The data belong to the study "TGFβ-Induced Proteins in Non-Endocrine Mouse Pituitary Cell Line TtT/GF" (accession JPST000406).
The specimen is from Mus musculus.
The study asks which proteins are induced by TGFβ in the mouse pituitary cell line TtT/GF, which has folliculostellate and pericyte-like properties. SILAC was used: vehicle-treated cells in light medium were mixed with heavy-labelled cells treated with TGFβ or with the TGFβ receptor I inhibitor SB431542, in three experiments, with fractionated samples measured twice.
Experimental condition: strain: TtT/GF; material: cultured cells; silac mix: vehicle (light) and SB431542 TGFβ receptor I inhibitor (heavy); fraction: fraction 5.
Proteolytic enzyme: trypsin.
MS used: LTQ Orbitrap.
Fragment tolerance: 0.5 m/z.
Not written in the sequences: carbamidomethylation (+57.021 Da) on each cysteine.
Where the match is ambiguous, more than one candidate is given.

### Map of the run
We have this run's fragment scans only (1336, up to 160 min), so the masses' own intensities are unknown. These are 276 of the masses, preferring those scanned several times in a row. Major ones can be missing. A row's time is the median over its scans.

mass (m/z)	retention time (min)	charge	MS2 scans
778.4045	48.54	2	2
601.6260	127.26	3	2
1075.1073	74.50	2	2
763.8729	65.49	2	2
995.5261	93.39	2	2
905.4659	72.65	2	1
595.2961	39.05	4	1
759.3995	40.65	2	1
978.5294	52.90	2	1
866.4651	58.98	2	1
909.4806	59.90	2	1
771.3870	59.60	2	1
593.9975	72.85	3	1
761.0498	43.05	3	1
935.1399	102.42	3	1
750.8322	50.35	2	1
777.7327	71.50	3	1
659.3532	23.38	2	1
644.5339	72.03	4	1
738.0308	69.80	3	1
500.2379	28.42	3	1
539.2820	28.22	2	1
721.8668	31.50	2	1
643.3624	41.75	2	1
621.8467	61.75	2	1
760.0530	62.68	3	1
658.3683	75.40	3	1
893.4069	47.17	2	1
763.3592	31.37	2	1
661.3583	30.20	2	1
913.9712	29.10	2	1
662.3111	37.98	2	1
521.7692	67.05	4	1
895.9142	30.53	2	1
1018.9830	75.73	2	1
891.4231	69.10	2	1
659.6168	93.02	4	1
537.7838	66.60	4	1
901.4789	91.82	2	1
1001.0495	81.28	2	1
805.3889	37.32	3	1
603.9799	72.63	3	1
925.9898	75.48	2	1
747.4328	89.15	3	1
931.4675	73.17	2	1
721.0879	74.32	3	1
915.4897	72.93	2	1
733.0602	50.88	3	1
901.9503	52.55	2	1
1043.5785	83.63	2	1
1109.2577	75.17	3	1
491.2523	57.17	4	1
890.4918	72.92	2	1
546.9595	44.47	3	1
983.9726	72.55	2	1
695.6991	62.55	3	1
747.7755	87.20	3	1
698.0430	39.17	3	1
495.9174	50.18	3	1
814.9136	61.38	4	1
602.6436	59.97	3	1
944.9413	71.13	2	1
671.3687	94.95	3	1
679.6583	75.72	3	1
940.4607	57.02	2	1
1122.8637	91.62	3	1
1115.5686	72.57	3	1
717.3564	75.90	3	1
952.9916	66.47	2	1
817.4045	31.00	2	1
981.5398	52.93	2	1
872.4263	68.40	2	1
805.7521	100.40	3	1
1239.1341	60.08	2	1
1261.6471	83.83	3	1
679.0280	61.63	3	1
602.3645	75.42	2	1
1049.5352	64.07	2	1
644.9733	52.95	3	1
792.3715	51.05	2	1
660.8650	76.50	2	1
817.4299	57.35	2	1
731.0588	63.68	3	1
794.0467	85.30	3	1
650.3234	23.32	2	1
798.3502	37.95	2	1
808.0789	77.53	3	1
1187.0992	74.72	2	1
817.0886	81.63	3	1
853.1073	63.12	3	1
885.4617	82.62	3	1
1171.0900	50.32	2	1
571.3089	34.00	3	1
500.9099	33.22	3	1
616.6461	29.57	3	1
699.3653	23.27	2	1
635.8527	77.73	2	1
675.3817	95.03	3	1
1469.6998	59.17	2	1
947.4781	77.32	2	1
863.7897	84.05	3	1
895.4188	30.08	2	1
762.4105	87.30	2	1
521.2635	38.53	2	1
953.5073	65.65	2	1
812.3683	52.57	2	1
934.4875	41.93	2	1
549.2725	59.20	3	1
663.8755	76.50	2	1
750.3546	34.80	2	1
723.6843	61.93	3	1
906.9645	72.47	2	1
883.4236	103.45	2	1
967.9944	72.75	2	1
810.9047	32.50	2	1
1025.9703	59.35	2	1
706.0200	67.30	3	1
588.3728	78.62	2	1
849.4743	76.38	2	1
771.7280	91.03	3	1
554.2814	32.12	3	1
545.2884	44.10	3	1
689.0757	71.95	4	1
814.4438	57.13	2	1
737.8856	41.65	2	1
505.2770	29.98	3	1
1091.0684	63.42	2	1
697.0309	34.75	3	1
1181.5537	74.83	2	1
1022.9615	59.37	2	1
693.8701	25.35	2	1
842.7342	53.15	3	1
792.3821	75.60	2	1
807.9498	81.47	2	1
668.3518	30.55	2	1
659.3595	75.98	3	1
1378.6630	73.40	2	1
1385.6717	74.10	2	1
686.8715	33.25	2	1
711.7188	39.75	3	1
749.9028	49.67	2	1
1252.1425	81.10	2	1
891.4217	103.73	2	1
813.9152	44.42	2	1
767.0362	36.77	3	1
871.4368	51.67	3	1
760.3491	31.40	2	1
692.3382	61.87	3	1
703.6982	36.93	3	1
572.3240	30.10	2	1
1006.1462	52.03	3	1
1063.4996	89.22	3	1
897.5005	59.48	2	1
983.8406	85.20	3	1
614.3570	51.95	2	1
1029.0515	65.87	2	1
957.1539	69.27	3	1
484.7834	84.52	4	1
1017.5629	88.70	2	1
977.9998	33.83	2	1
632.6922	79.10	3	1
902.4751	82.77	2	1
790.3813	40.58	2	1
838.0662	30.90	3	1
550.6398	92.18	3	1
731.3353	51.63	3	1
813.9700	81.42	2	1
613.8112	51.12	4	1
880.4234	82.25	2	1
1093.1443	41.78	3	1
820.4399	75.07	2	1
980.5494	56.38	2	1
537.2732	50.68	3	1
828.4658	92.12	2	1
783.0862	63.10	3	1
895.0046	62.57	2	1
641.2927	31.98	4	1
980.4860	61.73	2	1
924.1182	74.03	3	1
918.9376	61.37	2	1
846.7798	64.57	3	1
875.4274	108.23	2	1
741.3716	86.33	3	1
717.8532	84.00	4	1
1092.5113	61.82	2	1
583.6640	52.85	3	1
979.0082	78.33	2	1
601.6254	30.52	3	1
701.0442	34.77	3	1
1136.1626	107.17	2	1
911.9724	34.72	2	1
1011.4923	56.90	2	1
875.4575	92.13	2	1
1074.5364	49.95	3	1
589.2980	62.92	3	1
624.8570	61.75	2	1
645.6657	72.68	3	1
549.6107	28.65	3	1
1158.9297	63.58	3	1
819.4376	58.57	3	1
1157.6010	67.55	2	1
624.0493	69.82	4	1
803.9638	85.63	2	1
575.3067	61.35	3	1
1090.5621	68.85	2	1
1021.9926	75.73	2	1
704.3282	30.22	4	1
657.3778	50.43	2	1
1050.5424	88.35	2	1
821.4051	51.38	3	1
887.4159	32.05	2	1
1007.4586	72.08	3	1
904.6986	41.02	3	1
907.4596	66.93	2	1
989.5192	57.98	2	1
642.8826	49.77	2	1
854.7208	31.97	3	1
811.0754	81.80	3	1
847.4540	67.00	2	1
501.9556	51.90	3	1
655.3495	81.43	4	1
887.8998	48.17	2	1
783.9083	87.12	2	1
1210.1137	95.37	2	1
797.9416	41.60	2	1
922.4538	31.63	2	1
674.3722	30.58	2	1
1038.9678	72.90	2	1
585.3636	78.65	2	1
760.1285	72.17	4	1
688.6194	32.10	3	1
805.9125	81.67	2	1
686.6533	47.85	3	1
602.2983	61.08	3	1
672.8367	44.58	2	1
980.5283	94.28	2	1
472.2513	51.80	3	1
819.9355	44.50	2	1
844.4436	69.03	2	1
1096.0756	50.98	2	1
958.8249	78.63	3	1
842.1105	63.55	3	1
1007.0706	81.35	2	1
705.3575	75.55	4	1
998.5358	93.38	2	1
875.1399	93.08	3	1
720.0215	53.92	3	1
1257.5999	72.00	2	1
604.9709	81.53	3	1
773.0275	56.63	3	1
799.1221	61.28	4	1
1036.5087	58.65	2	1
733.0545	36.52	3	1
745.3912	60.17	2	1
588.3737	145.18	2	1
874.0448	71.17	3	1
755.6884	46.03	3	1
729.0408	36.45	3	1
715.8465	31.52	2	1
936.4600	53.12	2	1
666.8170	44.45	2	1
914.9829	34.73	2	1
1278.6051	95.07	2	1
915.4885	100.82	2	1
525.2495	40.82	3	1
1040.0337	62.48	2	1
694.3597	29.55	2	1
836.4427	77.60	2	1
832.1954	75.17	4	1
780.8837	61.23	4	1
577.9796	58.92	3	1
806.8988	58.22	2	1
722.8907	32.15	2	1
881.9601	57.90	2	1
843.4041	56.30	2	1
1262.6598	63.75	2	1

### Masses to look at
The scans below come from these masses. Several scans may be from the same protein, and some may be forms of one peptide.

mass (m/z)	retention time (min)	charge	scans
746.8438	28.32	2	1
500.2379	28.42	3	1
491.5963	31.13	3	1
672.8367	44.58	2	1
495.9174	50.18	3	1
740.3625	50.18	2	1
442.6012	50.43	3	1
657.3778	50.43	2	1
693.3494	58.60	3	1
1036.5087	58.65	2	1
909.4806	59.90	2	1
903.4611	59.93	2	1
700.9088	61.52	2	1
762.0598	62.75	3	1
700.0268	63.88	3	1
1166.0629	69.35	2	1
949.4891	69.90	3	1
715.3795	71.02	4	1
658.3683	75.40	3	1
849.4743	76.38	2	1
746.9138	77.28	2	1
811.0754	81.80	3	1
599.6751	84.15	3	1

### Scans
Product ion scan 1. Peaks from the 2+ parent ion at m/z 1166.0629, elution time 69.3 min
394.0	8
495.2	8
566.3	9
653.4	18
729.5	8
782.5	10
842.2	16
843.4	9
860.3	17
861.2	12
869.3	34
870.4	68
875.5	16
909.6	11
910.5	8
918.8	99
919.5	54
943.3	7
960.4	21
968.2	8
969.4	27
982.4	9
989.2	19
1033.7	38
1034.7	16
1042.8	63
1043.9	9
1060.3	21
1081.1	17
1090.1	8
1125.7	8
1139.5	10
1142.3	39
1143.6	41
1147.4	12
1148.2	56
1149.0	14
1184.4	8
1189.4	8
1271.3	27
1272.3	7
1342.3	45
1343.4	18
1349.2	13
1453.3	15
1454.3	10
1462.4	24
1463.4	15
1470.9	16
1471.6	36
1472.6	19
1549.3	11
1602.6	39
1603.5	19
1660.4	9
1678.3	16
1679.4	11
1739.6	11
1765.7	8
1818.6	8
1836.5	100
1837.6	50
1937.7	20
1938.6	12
Peak labels: y5 = 566.3 | y6 = 653.4 | y8 = 869.3 | y9 = 982.4 | y10 = 1142.3 | y11 = 1271.3 | y12 = 1342.3 | y13 = 1471.6 | y14 = 1602.6 | y15 = 1739.6 | y15(2+) = 870.4 | y16 = 1836.5 | y16(2+) = 918.8 | y18(2+) = 1042.8 | b4 = 495.2 | b7 = 860.3 | b8 = 989.2 | b9 = 1060.3 | b10 = 1189.4 | b11 = 1349.2 | b12 = 1462.4 | b13 = 1549.3 | b14 = 1678.3 | b15 = 1765.7 | b19(2+) = 1090.1 | y16-18 = 1818.6 | b7-18 = 842.2 | b14-18 = 1660.4 | b3 or y3 = 394.0 | y17-18(2+) or b17-18(2+) = 960.4 | y17(2+) or b17(2+) = 969.4 | y17 or b17 = 1937.7 | b7-18+i = 843.4 | b7+i = 861.2 | y11+i = 1272.3 | y12+i = 1343.4 | b12+i = 1463.4 | y13+i = 1472.6 | y14+i = 1603.5 | b14+i = 1679.4 | y16+i = 1837.6
Top hit: FVFTPHMEAECLSESTALQK(+6.02)
How sure: 0.99
Close rivals: none in contention

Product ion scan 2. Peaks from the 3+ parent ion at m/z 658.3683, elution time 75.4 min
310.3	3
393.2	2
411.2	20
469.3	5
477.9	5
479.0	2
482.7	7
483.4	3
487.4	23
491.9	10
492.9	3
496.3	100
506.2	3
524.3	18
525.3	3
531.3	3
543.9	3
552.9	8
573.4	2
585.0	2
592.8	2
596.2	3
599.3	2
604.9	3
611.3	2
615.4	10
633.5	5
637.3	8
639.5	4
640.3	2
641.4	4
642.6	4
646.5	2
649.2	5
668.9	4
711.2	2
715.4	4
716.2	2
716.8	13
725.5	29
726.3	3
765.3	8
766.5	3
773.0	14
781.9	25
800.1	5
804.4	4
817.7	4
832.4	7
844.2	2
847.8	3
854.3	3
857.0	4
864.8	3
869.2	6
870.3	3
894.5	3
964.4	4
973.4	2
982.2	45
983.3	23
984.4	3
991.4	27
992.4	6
Peak labels: y3 = 411.2 | y4 = 524.3 | y5 = 637.3 | y6 = 765.3 | y7 = 894.5 | y8 = 991.4 | y8(2+) = 496.3 | b7 = 869.2 | b8 = 982.2 | b8(2+) = 491.9 | b12(2+) = 725.5 | b13(2+) = 781.9 | y8-18(2+) = 487.4 | b13-18(2+) = 773.0 | b12-17(2+) or b12-18(2+) = 716.8 | y4+i = 525.3 | b7+i = 870.3 | b8+i = 983.3 | y8+i = 992.4
Top hit: FLLHQETLPEQLLTER(+6.02)
How sure: 0.99
Close rivals: none in contention

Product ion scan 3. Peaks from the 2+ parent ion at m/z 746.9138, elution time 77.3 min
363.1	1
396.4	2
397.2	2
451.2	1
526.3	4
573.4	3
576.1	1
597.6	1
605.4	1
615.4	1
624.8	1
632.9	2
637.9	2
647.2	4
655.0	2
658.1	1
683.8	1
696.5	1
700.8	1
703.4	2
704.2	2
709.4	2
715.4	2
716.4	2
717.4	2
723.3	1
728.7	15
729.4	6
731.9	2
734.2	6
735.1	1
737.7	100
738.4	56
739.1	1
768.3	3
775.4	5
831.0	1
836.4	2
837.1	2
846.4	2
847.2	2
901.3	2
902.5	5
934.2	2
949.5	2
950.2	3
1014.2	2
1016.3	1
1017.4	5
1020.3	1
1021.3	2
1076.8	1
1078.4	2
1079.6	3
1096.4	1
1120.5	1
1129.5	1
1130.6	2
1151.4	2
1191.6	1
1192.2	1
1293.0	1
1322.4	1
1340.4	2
Peak labels: y3 = 397.2 | y4 = 526.3 | y6 = 768.3 | y7 = 902.5 | y8 = 1017.4 | y9 = 1130.6 | y10(2+) = 647.2 | b11 = 1340.4 | b5-18 = 573.4 | b8-18 = 949.5 | b8-17 = 950.2 | b9-17 = 1079.6 | prec-18(2+) = 737.7
Top hit: QAYIDK(+6.02)LEELMK(+6.02)
How sure: 0.99
Close rivals: none in contention

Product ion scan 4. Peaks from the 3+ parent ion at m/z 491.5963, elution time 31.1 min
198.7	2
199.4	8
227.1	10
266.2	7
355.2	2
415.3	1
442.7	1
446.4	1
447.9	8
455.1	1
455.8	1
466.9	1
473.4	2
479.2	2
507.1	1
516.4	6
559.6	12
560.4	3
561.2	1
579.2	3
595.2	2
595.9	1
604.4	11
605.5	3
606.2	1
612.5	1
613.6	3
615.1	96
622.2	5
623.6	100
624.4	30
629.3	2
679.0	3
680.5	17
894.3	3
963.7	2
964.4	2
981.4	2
Peak labels: y2 = 266.2 | y8 = 894.3 | y8(2+) = 447.9 | y9(2+) = 516.4 | y10(2+) = 559.6 | y11(2+) = 623.6 | y12(2+) = 680.5 | b2 = 227.1 | b5 = 579.2 | b11(2+) = 604.4 | y11-18(2+) = 615.1 | b9-18(2+) = 473.4 | b11-18(2+) = 595.2
Top hit: LIQSHPESAEDLK(+6.02)
How sure: 0.99
Close rivals: none in contention

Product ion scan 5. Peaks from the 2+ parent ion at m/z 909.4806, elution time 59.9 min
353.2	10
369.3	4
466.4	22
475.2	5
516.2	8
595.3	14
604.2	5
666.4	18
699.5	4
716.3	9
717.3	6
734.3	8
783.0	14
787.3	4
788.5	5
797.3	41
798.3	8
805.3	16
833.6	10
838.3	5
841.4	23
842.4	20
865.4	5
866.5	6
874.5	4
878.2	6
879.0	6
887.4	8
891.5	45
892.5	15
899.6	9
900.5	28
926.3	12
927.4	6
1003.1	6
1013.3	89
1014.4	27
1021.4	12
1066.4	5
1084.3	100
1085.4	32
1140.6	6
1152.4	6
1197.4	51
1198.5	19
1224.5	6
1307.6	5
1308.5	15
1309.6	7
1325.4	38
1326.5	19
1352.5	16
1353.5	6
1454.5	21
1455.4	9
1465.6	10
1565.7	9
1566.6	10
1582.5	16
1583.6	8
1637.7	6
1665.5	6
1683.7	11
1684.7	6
Peak labels: y3 = 353.2 | y4 = 466.4 | y5 = 595.3 | y6 = 666.4 | y7 = 797.3 | y8 = 926.3 | y9 = 1013.3 | y10 = 1084.3 | y11 = 1197.4 | y12 = 1325.4 | y13 = 1454.5 | y14 = 1582.5 | y15 = 1683.7 | b6 = 734.3 | b7 = 805.3 | b9 = 1021.4 | b10 = 1152.4 | b12 = 1352.5 | b13 = 1465.6 | b14 = 1566.6 | b15 = 1637.7 | y10-18 = 1066.4 | y12-18 = 1307.6 | y12-17 = 1308.5 | y14-17 = 1565.7 | y14-18(2+) = 783.0 | y15-18 = 1665.5 | b4-18 = 475.2 | b5-17 = 604.2 | b6-18 = 716.3 | b7-18 = 787.3 | b7-17 = 788.5 | b8-18 = 874.5 | prec-18(2+) = 900.5 | y7+i = 798.3 | y8+i = 927.4 | y9+i = 1014.4 | y10+i = 1085.4 | y11+i = 1198.5 | y12-17+i = 1309.6 | y12+i = 1326.5 | b12+i = 1353.5 | y13+i = 1455.4 | y14+i = 1583.6 | y15+i = 1684.7
Top hit: K(+6.02)TQEQLASEMAELTAR(+6.02)
How sure: 0.99
Close rivals: none in contention

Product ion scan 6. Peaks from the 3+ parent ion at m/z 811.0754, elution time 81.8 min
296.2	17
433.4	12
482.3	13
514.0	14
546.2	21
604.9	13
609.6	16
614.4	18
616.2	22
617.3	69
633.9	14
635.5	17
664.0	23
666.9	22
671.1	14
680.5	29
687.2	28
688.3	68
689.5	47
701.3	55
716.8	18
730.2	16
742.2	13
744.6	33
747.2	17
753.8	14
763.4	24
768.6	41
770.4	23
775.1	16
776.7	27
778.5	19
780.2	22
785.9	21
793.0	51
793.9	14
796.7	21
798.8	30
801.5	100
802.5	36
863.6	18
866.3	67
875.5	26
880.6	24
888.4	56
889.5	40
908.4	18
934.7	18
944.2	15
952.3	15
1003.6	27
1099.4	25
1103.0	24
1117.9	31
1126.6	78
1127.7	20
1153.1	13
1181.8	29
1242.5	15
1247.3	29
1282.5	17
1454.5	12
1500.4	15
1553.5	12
Peak labels: y2 = 296.2 | y3 = 433.4 | y5 = 617.3 | y6 = 688.3 | y7 = 801.5 | y8 = 888.4 | y12(2+) = 666.9 | y16(2+) = 866.3 | y20(3+) = 744.6 | b6 = 701.3 | b10 = 1099.4 | b11(2+) = 616.2 | b12(2+) = 680.5 | b17(2+) = 908.4 | b14-18(2+) = 763.4 | b16-18(2+) = 863.6 | a7 = 770.4 | y4 or b5-18 = 546.2 | y17(2+) or b18-18(2+) = 934.7 | y7+i = 802.5 | y8+i = 889.5
Top hit: LSFTDHPTAEMEAISLAALHDR(+6.02)
How sure: 0.99
Close rivals: none in contention

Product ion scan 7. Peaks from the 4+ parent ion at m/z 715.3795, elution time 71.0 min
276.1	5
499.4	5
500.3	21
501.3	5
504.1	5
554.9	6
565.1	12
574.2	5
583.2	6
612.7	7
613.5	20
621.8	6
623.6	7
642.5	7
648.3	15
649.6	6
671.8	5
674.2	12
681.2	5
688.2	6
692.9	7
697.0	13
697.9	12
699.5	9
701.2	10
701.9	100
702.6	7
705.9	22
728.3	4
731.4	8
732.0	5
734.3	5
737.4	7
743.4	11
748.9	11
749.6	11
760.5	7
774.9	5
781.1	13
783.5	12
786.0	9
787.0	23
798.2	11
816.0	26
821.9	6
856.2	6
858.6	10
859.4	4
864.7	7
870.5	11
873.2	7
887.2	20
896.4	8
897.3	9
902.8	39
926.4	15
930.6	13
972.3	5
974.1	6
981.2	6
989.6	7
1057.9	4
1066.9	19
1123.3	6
Peak labels: y4 = 500.3 | y5 = 613.5 | y7 = 783.5 | b9 = 989.6 | b13(2+) = 674.2 | b21(2+) = 1066.9 | b22(3+) = 749.6 | b6-17 = 699.5 | b26(3+) or b8 = 902.8 | y4+i = 501.3
Top hit: K(+6.02)IEPELEGSSAVTSHDSSTNGLISFIK(+6.02)
How sure: 0.99
Close rivals: none in contention

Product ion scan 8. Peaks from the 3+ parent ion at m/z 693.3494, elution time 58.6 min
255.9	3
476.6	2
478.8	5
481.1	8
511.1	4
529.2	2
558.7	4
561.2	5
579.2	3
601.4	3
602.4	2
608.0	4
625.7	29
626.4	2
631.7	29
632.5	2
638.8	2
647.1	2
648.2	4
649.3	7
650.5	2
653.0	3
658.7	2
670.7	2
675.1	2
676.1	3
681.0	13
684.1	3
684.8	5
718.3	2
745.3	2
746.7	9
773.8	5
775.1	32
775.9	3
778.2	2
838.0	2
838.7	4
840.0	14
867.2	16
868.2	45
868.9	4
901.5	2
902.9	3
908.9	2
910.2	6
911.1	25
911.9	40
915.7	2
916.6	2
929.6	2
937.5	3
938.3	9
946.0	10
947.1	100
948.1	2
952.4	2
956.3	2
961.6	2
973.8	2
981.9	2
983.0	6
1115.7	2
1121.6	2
Peak labels: y13(2+) = 746.7 | y14(2+) = 775.1 | y15(2+) = 840.0 | y16(2+) = 868.2 | y17(2+) = 911.9 | y18(2+) = 947.1 | y19(2+) = 983.0 | b6 = 529.2 | y18-18(2+) = 938.3
Top hit: LAASGEGGLQELSGHFENQK(+6.02)
How sure: 0.99
Close rivals: none in contention

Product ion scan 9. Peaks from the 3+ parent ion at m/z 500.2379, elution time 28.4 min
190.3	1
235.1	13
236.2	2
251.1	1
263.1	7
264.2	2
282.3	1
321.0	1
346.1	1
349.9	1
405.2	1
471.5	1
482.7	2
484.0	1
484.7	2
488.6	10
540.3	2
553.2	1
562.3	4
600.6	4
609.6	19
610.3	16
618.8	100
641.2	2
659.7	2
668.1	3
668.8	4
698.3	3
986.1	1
Peak labels: y4 = 540.3 | y6 = 698.3 | y9(2+) = 562.3 | y10(2+) = 618.8 | y11(2+) = 668.8 | b2 = 263.1 | b10(2+) = 609.6 | y8-18(2+) = 484.7 | a2 = 235.1
Top hit: YVLHCQGTEEEK(+6.02)
How sure: 0.99
Close rivals: none in contention

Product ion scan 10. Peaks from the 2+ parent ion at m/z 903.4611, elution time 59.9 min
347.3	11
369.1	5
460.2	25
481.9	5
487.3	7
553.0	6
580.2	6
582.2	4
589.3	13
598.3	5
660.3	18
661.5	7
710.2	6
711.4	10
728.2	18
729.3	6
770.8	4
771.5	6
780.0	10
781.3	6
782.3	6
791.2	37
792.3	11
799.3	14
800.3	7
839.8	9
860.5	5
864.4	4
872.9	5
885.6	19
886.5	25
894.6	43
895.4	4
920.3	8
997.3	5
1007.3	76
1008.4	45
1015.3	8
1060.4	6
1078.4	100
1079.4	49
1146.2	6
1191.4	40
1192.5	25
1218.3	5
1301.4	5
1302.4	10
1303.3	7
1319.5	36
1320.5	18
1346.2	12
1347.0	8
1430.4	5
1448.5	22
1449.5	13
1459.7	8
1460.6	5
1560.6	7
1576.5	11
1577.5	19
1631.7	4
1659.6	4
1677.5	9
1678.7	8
Peak labels: y3 = 347.3 | y4 = 460.2 | y5 = 589.3 | y6 = 660.3 | y7 = 791.2 | y8 = 920.3 | y9 = 1007.3 | y10 = 1078.4 | y11 = 1191.4 | y12 = 1319.5 | y13 = 1448.5 | y14 = 1576.5 | y15 = 1677.5 | y15(2+) = 839.8 | b4 = 487.3 | b6 = 728.2 | b7 = 799.3 | b8 = 886.5 | b9 = 1015.3 | b10 = 1146.2 | b13 = 1459.7 | b14 = 1560.6 | b15 = 1631.7 | y10-18 = 1060.4 | y12-18 = 1301.4 | y12-17 = 1302.4 | y13-18 = 1430.4 | y15-18 = 1659.6 | b5-17 = 598.3 | b6-18 = 710.2 | b6-17 = 711.4 | b9-18 = 997.3 | a7 = 771.5 | prec-18(2+) = 894.6 | y6+i = 661.5 | b6+i = 729.3 | y7+i = 792.3 | b7+i = 800.3 | y9+i = 1008.4 | y10+i = 1079.4 | y11+i = 1192.5 | y12-17+i = 1303.3 | y12+i = 1320.5 | y13+i = 1449.5 | b13+i = 1460.6
Top hit: KTQEQLASEMAELTAR
How sure: 0.99
Close rivals: none in contention

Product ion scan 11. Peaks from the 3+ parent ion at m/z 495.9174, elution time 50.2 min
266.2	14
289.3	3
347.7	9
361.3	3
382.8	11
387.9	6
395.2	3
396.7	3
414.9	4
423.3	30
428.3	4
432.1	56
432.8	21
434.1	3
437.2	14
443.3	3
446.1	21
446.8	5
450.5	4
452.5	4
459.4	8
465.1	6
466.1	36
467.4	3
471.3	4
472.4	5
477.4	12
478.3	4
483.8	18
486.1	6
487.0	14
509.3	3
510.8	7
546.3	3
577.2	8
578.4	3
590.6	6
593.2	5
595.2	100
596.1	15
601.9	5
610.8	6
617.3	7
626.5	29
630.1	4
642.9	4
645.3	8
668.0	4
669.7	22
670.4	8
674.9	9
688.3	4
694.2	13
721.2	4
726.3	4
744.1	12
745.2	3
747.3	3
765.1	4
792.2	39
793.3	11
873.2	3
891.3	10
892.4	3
Peak labels: y2 = 266.2 | y3 = 395.2 | y4 = 466.1 | y5 = 595.2 | y6 = 694.2 | y6(2+) = 347.7 | y10(2+) = 590.6 | y11(2+) = 626.5 | y12(2+) = 669.7 | b6 = 721.2 | b7 = 792.2 | b8 = 891.3 | b8(2+) = 446.1 | y5-18 = 577.2 | b8-18 = 873.2 | b8-18(2+) = 437.2 | y5+i = 596.1 | b7+i = 793.3 | b8+i = 892.4
Top hit: FSAHYDAVEAELK(+6.02)
How sure: 0.99
Close rivals: none in contention

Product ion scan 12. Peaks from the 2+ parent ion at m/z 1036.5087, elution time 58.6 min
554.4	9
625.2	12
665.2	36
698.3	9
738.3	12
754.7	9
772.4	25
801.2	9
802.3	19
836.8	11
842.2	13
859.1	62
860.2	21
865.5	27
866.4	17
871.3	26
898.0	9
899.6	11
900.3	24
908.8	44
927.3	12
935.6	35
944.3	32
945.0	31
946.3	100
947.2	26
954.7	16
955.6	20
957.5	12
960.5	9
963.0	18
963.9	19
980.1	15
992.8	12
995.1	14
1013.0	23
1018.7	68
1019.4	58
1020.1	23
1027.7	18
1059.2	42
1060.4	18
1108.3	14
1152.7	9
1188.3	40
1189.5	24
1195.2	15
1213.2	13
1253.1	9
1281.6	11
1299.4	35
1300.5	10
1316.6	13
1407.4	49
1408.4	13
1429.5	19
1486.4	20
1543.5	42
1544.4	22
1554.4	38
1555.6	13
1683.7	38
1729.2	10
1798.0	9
Relative to scan 8, the neutral mass is about 6.02 Da lighter. Moved by the same mass, divided by the ion's charge: scan 8's y14(2+) to 772.4, y15(2+) to 836.8, y16(2+) to 865.5, y17(2+) to 908.8, y18(2+) to 944.3.
Peak labels: y5 = 665.2 | y6 = 802.3 | y7 = 859.1 | y8 = 946.3 | y9 = 1059.2 | y10 = 1188.3 | y11 = 1316.6 | y12 = 1429.5 | y13 = 1486.4 | y14 = 1543.5 | y14(2+) = 772.4 | y15(2+) = 836.8 | y16(2+) = 865.5 | y17(2+) = 908.8 | y18(2+) = 944.3 | b13 = 1213.2 | b15 = 1407.4 | b16 = 1554.4 | b17 = 1683.7 | b8-18 = 625.2 | b9-18 = 738.3 | b11-18 = 995.1 | b12-18 = 1108.3 | b13-18 = 1195.2 | b17(2+) or y7-17 = 842.2 | y7+i = 860.2 | y8+i = 947.2 | y9+i = 1060.4 | y10+i = 1189.5 | b15+i = 1408.4 | y14+i = 1544.4 | b16+i = 1555.6
Top hit: LAASGEGGLQELSGHFENQK
How sure: 0.99
Close rivals: none in contention

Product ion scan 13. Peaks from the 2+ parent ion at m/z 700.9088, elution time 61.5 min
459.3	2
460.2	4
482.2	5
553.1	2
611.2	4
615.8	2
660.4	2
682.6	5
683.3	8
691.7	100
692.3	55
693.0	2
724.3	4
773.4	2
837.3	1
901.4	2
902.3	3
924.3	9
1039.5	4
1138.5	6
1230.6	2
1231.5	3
Peak labels: y4 = 482.2 | y5 = 611.2 | y6 = 724.3 | y8 = 924.3 | y9 = 1039.5 | y10 = 1138.5 | b4-18 = 459.3 | b7-17 = 773.4 | b8-18 = 901.4 | b8-17 = 902.3 | b11-17 = 1231.5 | prec-18(2+) = 691.7
Top hit: QK(+6.02)VDSLLESLEK(+6.02)
How sure: 0.99
Close rivals: none in contention

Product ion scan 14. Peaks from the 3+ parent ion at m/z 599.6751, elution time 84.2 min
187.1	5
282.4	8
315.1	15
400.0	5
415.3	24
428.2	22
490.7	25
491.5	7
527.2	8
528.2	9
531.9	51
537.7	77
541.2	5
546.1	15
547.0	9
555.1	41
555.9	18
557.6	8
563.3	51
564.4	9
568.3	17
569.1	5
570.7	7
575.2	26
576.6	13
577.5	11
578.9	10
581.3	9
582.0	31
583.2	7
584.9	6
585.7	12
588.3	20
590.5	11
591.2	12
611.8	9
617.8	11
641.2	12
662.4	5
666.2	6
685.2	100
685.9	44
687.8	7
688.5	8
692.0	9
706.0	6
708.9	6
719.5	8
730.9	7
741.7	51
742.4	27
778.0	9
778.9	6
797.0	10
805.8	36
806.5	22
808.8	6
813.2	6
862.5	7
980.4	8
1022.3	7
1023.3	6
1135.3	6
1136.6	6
Peak labels: y4 = 428.2 | y6 = 662.4 | y14(2+) = 741.7 | y15(2+) = 805.8 | y15(3+) = 537.7 | b2 = 187.1 | b3 = 315.1 | b13(2+) = 685.2 | y15-18(2+) = 797.0 | b11(2+) or b6-18 = 568.3
Top hit: DAKGTLQVPKPFSGPVR
How sure: 0.90
Close rivals: none in contention

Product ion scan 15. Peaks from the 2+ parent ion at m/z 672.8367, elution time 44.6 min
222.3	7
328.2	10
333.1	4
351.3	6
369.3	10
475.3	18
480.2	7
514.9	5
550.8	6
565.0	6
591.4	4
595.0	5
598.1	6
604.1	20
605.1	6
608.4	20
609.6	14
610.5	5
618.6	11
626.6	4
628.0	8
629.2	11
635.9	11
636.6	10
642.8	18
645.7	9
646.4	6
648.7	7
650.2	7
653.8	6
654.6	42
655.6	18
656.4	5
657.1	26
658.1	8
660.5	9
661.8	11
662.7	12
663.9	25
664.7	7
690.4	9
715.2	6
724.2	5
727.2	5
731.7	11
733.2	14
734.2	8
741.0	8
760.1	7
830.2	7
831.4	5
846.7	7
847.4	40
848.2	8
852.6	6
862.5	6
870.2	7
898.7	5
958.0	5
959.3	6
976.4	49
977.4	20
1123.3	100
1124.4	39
Peak labels: y2 = 328.2 | y3 = 475.3 | y4 = 604.1 | y5 = 733.2 | y6 = 847.4 | y7 = 976.4 | y8 = 1123.3 | y9(2+) = 629.2 | b3 = 369.3 | b7 = 870.2 | y5-18 = 715.2 | y6-17 = 830.2 | y7-17 = 959.3 | b3-18 = 351.3 | b4-18 = 480.2 | b6-17 = 724.2 | prec-18(2+) = 663.9 | y4+i = 605.1 | y5+i = 734.2 | y6+i = 848.2 | y7+i = 977.4 | y8+i = 1124.4
Top hit: SK(+6.02)FENEEFFR(+6.02)
How sure: 0.99
Close rivals: none in contention

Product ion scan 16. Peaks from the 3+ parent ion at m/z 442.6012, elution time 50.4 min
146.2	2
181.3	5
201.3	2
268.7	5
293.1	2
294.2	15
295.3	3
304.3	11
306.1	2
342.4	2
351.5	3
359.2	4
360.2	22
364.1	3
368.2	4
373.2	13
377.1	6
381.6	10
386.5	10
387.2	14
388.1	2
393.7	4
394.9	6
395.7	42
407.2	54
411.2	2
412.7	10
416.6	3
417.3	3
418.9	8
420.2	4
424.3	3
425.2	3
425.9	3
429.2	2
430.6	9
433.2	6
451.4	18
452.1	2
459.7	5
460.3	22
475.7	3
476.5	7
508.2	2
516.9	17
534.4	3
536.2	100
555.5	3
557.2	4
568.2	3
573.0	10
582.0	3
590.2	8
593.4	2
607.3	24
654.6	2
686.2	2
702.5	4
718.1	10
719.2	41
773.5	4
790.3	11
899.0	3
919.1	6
Peak labels: y2 = 294.2 | y3 = 407.2 | y4 = 536.2 | y5 = 607.3 | y5(2+) = 304.3 | b3 = 377.1 | b6 = 719.2 | b7 = 790.3 | b7(2+) = 395.7 | b8(2+) = 460.3 | b9(2+) = 516.9 | b10(2+) = 573.0 | b7-18(2+) = 386.5 | b8-18(2+) = 451.4
Top hit: K(+6.02)LEVNEAELLR(+6.02)
How sure: 0.99
Close rivals: none in contention

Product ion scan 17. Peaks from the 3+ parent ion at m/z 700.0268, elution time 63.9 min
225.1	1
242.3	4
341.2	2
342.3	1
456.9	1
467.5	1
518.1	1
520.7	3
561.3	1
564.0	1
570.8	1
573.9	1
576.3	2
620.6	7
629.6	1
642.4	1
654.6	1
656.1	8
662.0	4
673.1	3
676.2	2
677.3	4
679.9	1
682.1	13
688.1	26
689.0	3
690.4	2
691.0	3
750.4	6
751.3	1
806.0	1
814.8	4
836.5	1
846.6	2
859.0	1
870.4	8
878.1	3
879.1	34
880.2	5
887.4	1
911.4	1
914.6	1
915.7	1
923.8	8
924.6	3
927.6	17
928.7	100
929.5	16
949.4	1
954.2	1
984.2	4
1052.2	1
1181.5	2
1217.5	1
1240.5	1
Peak labels: y12(2+) = 677.3 | y14(2+) = 814.8 | y15(2+) = 879.1 | y16(2+) = 928.7 | b2 = 242.3 | b3 = 341.2 | b16(2+) = 923.8 | y15-18(2+) = 870.4 | y17-18(2+) = 984.2
Top hit: LQVEQFLAEHGSEYQSVK(+6.02)
How sure: 0.99
Close rivals: none in contention

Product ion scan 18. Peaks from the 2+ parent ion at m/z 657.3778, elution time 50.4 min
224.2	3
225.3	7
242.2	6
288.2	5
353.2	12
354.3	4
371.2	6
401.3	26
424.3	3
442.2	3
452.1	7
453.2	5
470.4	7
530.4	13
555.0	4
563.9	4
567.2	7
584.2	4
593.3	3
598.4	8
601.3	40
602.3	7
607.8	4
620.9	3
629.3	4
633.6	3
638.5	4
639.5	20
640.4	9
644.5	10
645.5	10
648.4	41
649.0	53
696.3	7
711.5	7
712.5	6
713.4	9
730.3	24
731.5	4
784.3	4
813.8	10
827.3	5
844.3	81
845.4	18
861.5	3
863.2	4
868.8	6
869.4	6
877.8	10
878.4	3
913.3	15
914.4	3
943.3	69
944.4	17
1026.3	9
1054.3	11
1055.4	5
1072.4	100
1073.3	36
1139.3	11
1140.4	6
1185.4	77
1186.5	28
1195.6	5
Peak labels: y2 = 288.2 | y3 = 401.3 | y4 = 530.4 | y5 = 601.3 | y6 = 730.3 | y7 = 844.3 | y8 = 943.3 | y9 = 1072.4 | y10 = 1185.4 | y10(2+) = 593.3 | b2 = 242.2 | b3 = 371.2 | b4 = 470.4 | b6 = 713.4 | b7 = 784.3 | b8 = 913.3 | b9 = 1026.3 | b10 = 1139.3 | y7-17 = 827.3 | y9-18 = 1054.3 | b2-18 = 224.2 | b3-18 = 353.2 | b4-18 = 452.1 | b5-17 = 567.2 | b6-17 = 696.3 | a4 = 442.2 | prec-18(2+) = 648.4 | y5+i = 602.3 | y6+i = 731.5 | y7+i = 845.4 | b8+i = 914.4 | y8+i = 944.4 | y9+i = 1073.3 | b10+i = 1140.4 | y10+i = 1186.5
Top hit: KLEVNEAELLR
How sure: 0.99
Close rivals: none in contention

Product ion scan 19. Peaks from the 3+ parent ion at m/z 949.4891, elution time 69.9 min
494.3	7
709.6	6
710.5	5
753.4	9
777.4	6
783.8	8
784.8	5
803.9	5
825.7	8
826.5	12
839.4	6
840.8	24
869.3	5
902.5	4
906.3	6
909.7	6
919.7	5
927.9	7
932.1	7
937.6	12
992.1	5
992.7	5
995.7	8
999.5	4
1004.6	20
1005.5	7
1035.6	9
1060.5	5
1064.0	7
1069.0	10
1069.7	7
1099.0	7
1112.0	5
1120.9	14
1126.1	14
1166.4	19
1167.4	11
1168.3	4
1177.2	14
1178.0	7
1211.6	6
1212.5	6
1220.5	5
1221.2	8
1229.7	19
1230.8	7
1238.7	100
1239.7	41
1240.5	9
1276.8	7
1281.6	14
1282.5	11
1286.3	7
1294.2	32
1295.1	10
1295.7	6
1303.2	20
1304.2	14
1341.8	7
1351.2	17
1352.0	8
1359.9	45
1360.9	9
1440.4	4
Peak labels: y4 = 494.3 | y7 = 777.4 | y11 = 1166.4 | y12 = 1281.6 | y14(2+) = 753.4 | y15(2+) = 803.9 | y20(2+) = 1004.6 | y21(2+) = 1069.0 | y24(2+) = 1238.7 | y25(2+) = 1303.2 | y26(2+) = 1359.9 | b7 = 839.4 | b16(2+) = 840.8 | b18(2+) = 927.9 | b20(2+) = 1035.6 | b21(2+) = 1064.0 | b22(2+) = 1120.9 | b23(2+) = 1177.2 | b24(2+) = 1220.5 | b25(2+) = 1294.2 | y24-18(2+) = 1229.7 | y11+i = 1167.4 | y12+i = 1282.5
Top hit: KIEPELEGSSAVTSHDSSTNGLISFIK
How sure: 0.99
Close rivals: none in contention

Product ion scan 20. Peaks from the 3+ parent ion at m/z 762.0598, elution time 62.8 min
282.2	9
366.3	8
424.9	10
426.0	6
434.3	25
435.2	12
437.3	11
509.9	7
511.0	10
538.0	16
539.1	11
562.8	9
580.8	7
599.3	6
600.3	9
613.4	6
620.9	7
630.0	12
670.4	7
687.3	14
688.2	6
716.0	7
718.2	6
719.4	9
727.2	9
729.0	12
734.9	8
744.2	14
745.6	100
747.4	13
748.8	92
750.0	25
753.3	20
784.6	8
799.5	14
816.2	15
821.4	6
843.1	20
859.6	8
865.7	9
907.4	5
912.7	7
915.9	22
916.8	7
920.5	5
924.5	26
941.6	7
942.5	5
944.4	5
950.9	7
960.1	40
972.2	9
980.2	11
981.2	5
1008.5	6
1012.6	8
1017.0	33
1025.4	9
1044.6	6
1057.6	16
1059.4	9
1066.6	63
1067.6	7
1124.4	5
Peak labels: y3 = 366.3 | y4 = 437.3 | y5 = 600.3 | y6 = 687.3 | y7 = 816.2 | y8 = 944.4 | y9 = 1059.4 | y10(2+) = 580.8 | b8 = 747.4 | b10 = 1025.4 | b11 = 1124.4 | b11(2+) = 562.8 | b12(2+) = 613.4 | b14(2+) = 734.9 | b15(2+) = 799.5 | b16(2+) = 843.1 | b17(2+) = 924.5 | b18(2+) = 960.1 | b19(2+) = 1017.0 | b20(2+) = 1066.6 | b20-18(2+) = 1057.6 | a8 or y19(3+) = 719.4 | y6+i = 688.2
Top hit: GAHGIIVVYDVTDQESYANVK(+6.02)
How sure: 0.99
Close rivals: none in contention

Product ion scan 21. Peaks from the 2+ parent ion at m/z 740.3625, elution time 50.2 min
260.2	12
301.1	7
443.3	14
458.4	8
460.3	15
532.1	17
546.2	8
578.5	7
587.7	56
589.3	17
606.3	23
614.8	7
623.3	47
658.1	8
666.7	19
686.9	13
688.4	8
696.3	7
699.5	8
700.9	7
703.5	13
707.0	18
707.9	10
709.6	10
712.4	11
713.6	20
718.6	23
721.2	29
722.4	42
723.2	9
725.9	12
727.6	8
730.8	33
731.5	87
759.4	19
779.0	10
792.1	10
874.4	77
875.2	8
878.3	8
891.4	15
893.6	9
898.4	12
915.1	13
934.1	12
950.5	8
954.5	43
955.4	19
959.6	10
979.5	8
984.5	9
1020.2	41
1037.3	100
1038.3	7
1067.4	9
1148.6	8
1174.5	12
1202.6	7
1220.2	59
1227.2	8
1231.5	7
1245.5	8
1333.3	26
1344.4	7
Relative to scan 11, this peptide measures about 6.02 Da lighter. The peaks in common include that scan's b6, b7 and b8. Moved by the same mass, divided by the ion's charge: that scan's y2 to 260.2, y4 to 460.3, y5 to 589.3, y6 to 688.4, y10(2+) to 587.7.
Peak labels: y2 = 260.2 | y4 = 460.3 | y5 = 589.3 | y6 = 688.4 | y7 = 759.4 | y8 = 874.4 | y9 = 1037.3 | y10 = 1174.5 | y10(2+) = 587.7 | y11 = 1245.5 | y11(2+) = 623.3 | y12(2+) = 666.7 | b5 = 606.3 | b6 = 721.2 | b7 = 792.1 | b8 = 891.4 | b9 = 1020.2 | b10(2+) = 546.2 | b11-18 = 1202.6 | prec-18(2+) = 731.5 | y8+i = 875.2 | y9+i = 1038.3
Top hit: FSAHYDAVEAELK
How sure: 0.99
Close rivals: none in contention

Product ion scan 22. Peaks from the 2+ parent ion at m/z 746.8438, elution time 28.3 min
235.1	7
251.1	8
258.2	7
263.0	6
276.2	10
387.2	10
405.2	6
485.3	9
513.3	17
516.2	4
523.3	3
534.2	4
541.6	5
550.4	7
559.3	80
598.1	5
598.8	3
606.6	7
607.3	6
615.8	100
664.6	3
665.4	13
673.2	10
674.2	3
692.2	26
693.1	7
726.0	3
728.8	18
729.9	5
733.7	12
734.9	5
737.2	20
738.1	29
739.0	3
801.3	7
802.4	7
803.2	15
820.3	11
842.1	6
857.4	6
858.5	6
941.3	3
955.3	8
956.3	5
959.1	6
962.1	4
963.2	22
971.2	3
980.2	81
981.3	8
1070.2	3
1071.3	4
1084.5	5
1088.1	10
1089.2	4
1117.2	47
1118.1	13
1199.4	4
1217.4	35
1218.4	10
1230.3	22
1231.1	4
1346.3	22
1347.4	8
Relative to scan 9, the neutral mass is about 6.02 Da lighter. The peaks in common include scan 9's b2. Moved by the same mass, divided by the ion's charge: that scan's y4 to 534.2, y6 to 692.2, y9(2+) to 559.3, y10(2+) to 615.8, y11(2+) to 665.4.
Peak labels: y2 = 276.2 | y3 = 405.2 | y4 = 534.2 | y6 = 692.2 | y7 = 820.3 | y8 = 980.2 | y9 = 1117.2 | y9(2+) = 559.3 | y10 = 1230.3 | y10(2+) = 615.8 | y11(2+) = 665.4 | b2 = 263.0 | b4 = 513.3 | b5 = 673.2 | b6 = 801.3 | b8 = 959.1 | b9 = 1088.1 | b10 = 1217.4 | b11 = 1346.3 | y4-18 = 516.2 | y7-17 = 803.2 | y8-17 = 963.2 | b8-18 = 941.3 | b9-18 = 1070.2 | b9-17 = 1071.3 | b10-18 = 1199.4 | a2 = 235.1 | a4 = 485.3 | y6+i = 693.1 | y8+i = 981.3 | b9+i = 1089.2 | y9+i = 1118.1 | b10+i = 1218.4 | y10+i = 1231.1 | b11+i = 1347.4
Top hit: YVLHCQGTEEEK
How sure: 0.99
Close rivals: none in contention

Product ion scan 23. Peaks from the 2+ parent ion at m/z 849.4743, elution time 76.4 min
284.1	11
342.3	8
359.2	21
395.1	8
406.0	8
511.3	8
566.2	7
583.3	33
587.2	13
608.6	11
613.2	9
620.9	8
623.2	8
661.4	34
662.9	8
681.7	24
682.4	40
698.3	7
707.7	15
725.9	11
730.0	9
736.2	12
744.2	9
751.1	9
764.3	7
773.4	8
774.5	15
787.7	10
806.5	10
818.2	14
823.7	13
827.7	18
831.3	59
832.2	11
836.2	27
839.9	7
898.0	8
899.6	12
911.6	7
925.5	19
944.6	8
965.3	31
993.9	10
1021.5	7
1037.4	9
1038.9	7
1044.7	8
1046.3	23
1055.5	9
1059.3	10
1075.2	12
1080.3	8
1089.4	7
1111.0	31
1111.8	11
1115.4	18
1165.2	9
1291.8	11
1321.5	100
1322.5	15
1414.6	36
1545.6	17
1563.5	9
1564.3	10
Peak labels: y2 = 284.1 | y5 = 583.3 | y6 = 682.4 | y7(2+) = 406.0 | y8 = 925.5 | y11 = 1321.5 | y11(2+) = 661.4 | y12(2+) = 725.9 | y13 = 1563.5 | b5 = 587.2 | b9 = 1115.4 | b12 = 1414.6 | b13 = 1545.6 | y3-18 = 395.1 | y5-17 = 566.2 | b3-18 = 359.2 | y11+i = 1322.5 | y13+i = 1564.3
Top hit: K(+6.02)LEPIWNEVGLEMK(+6.02)
How sure: 0.99
Close rivals: none in contention

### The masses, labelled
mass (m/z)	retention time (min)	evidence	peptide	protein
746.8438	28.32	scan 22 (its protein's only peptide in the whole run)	YVLHCQGTEEEK	Etf1 (rests on one peptide)
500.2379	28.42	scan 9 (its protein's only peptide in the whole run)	YVLHCQGTEEEK(+6.02)	Etf1 (rests on one peptide)
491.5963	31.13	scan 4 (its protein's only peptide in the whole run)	LIQSHPESAEDLK(+6.02)	Sptan1 (rests on one peptide)
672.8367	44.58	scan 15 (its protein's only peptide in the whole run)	SK(+6.02)FENEEFFR(+6.02)	Cbfb (rests on one peptide)
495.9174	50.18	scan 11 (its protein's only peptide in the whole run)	FSAHYDAVEAELK(+6.02)	Fam50a (or a close relative) (rests on one peptide)
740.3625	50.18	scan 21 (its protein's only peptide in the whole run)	FSAHYDAVEAELK	Fam50a (or a close relative) (rests on one peptide)
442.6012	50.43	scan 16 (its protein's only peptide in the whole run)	K(+6.02)LEVNEAELLR(+6.02)	Cavin1 (rests on one peptide)
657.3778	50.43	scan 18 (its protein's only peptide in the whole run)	KLEVNEAELLR	Cavin1 (rests on one peptide)
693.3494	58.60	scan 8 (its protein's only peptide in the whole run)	LAASGEGGLQELSGHFENQK(+6.02)	Dbn1 (rests on one peptide)
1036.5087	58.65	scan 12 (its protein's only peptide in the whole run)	LAASGEGGLQELSGHFENQK	Dbn1 (rests on one peptide)
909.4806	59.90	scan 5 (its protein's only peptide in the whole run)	K(+6.02)TQEQLASEMAELTAR(+6.02)	Msn (rests on one peptide)
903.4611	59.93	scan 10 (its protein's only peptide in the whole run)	KTQEQLASEMAELTAR	Msn (rests on one peptide)
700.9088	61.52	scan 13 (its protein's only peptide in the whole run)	QK(+6.02)VDSLLESLEK(+6.02)	Hnrnpc (rests on one peptide)
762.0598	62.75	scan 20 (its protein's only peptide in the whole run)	GAHGIIVVYDVTDQESYANVK(+6.02)	Rab1b (rests on one peptide)
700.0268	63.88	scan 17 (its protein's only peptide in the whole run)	LQVEQFLAEHGSEYQSVK(+6.02)	Plod1 (rests on one peptide)
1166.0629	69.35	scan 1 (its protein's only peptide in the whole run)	FVFTPHMEAECLSESTALQK(+6.02)	Fasn (rests on one peptide)
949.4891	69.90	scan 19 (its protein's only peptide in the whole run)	KIEPELEGSSAVTSHDSSTNGLISFIK	Gpi (rests on one peptide)
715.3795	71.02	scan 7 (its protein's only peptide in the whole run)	K(+6.02)IEPELEGSSAVTSHDSSTNGLISFIK(+6.02)	Gpi (rests on one peptide)
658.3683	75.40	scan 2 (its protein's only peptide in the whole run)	FLLHQETLPEQLLTER(+6.02)	Nup133 (rests on one peptide)
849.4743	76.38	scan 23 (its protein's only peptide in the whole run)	K(+6.02)LEPIWNEVGLEMK(+6.02)	Tmx3 (rests on one peptide)
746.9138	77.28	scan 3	QAYIDK(+6.02)LEELMK(+6.02)	Hsph1
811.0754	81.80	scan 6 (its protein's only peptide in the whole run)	LSFTDHPTAEMEAISLAALHDR(+6.02)	Pfas (rests on one peptide)
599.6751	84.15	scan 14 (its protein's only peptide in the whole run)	DAKGTLQVPKPFSGPVR	MKIAA0704 protein (Q6A012) (rests on one peptide)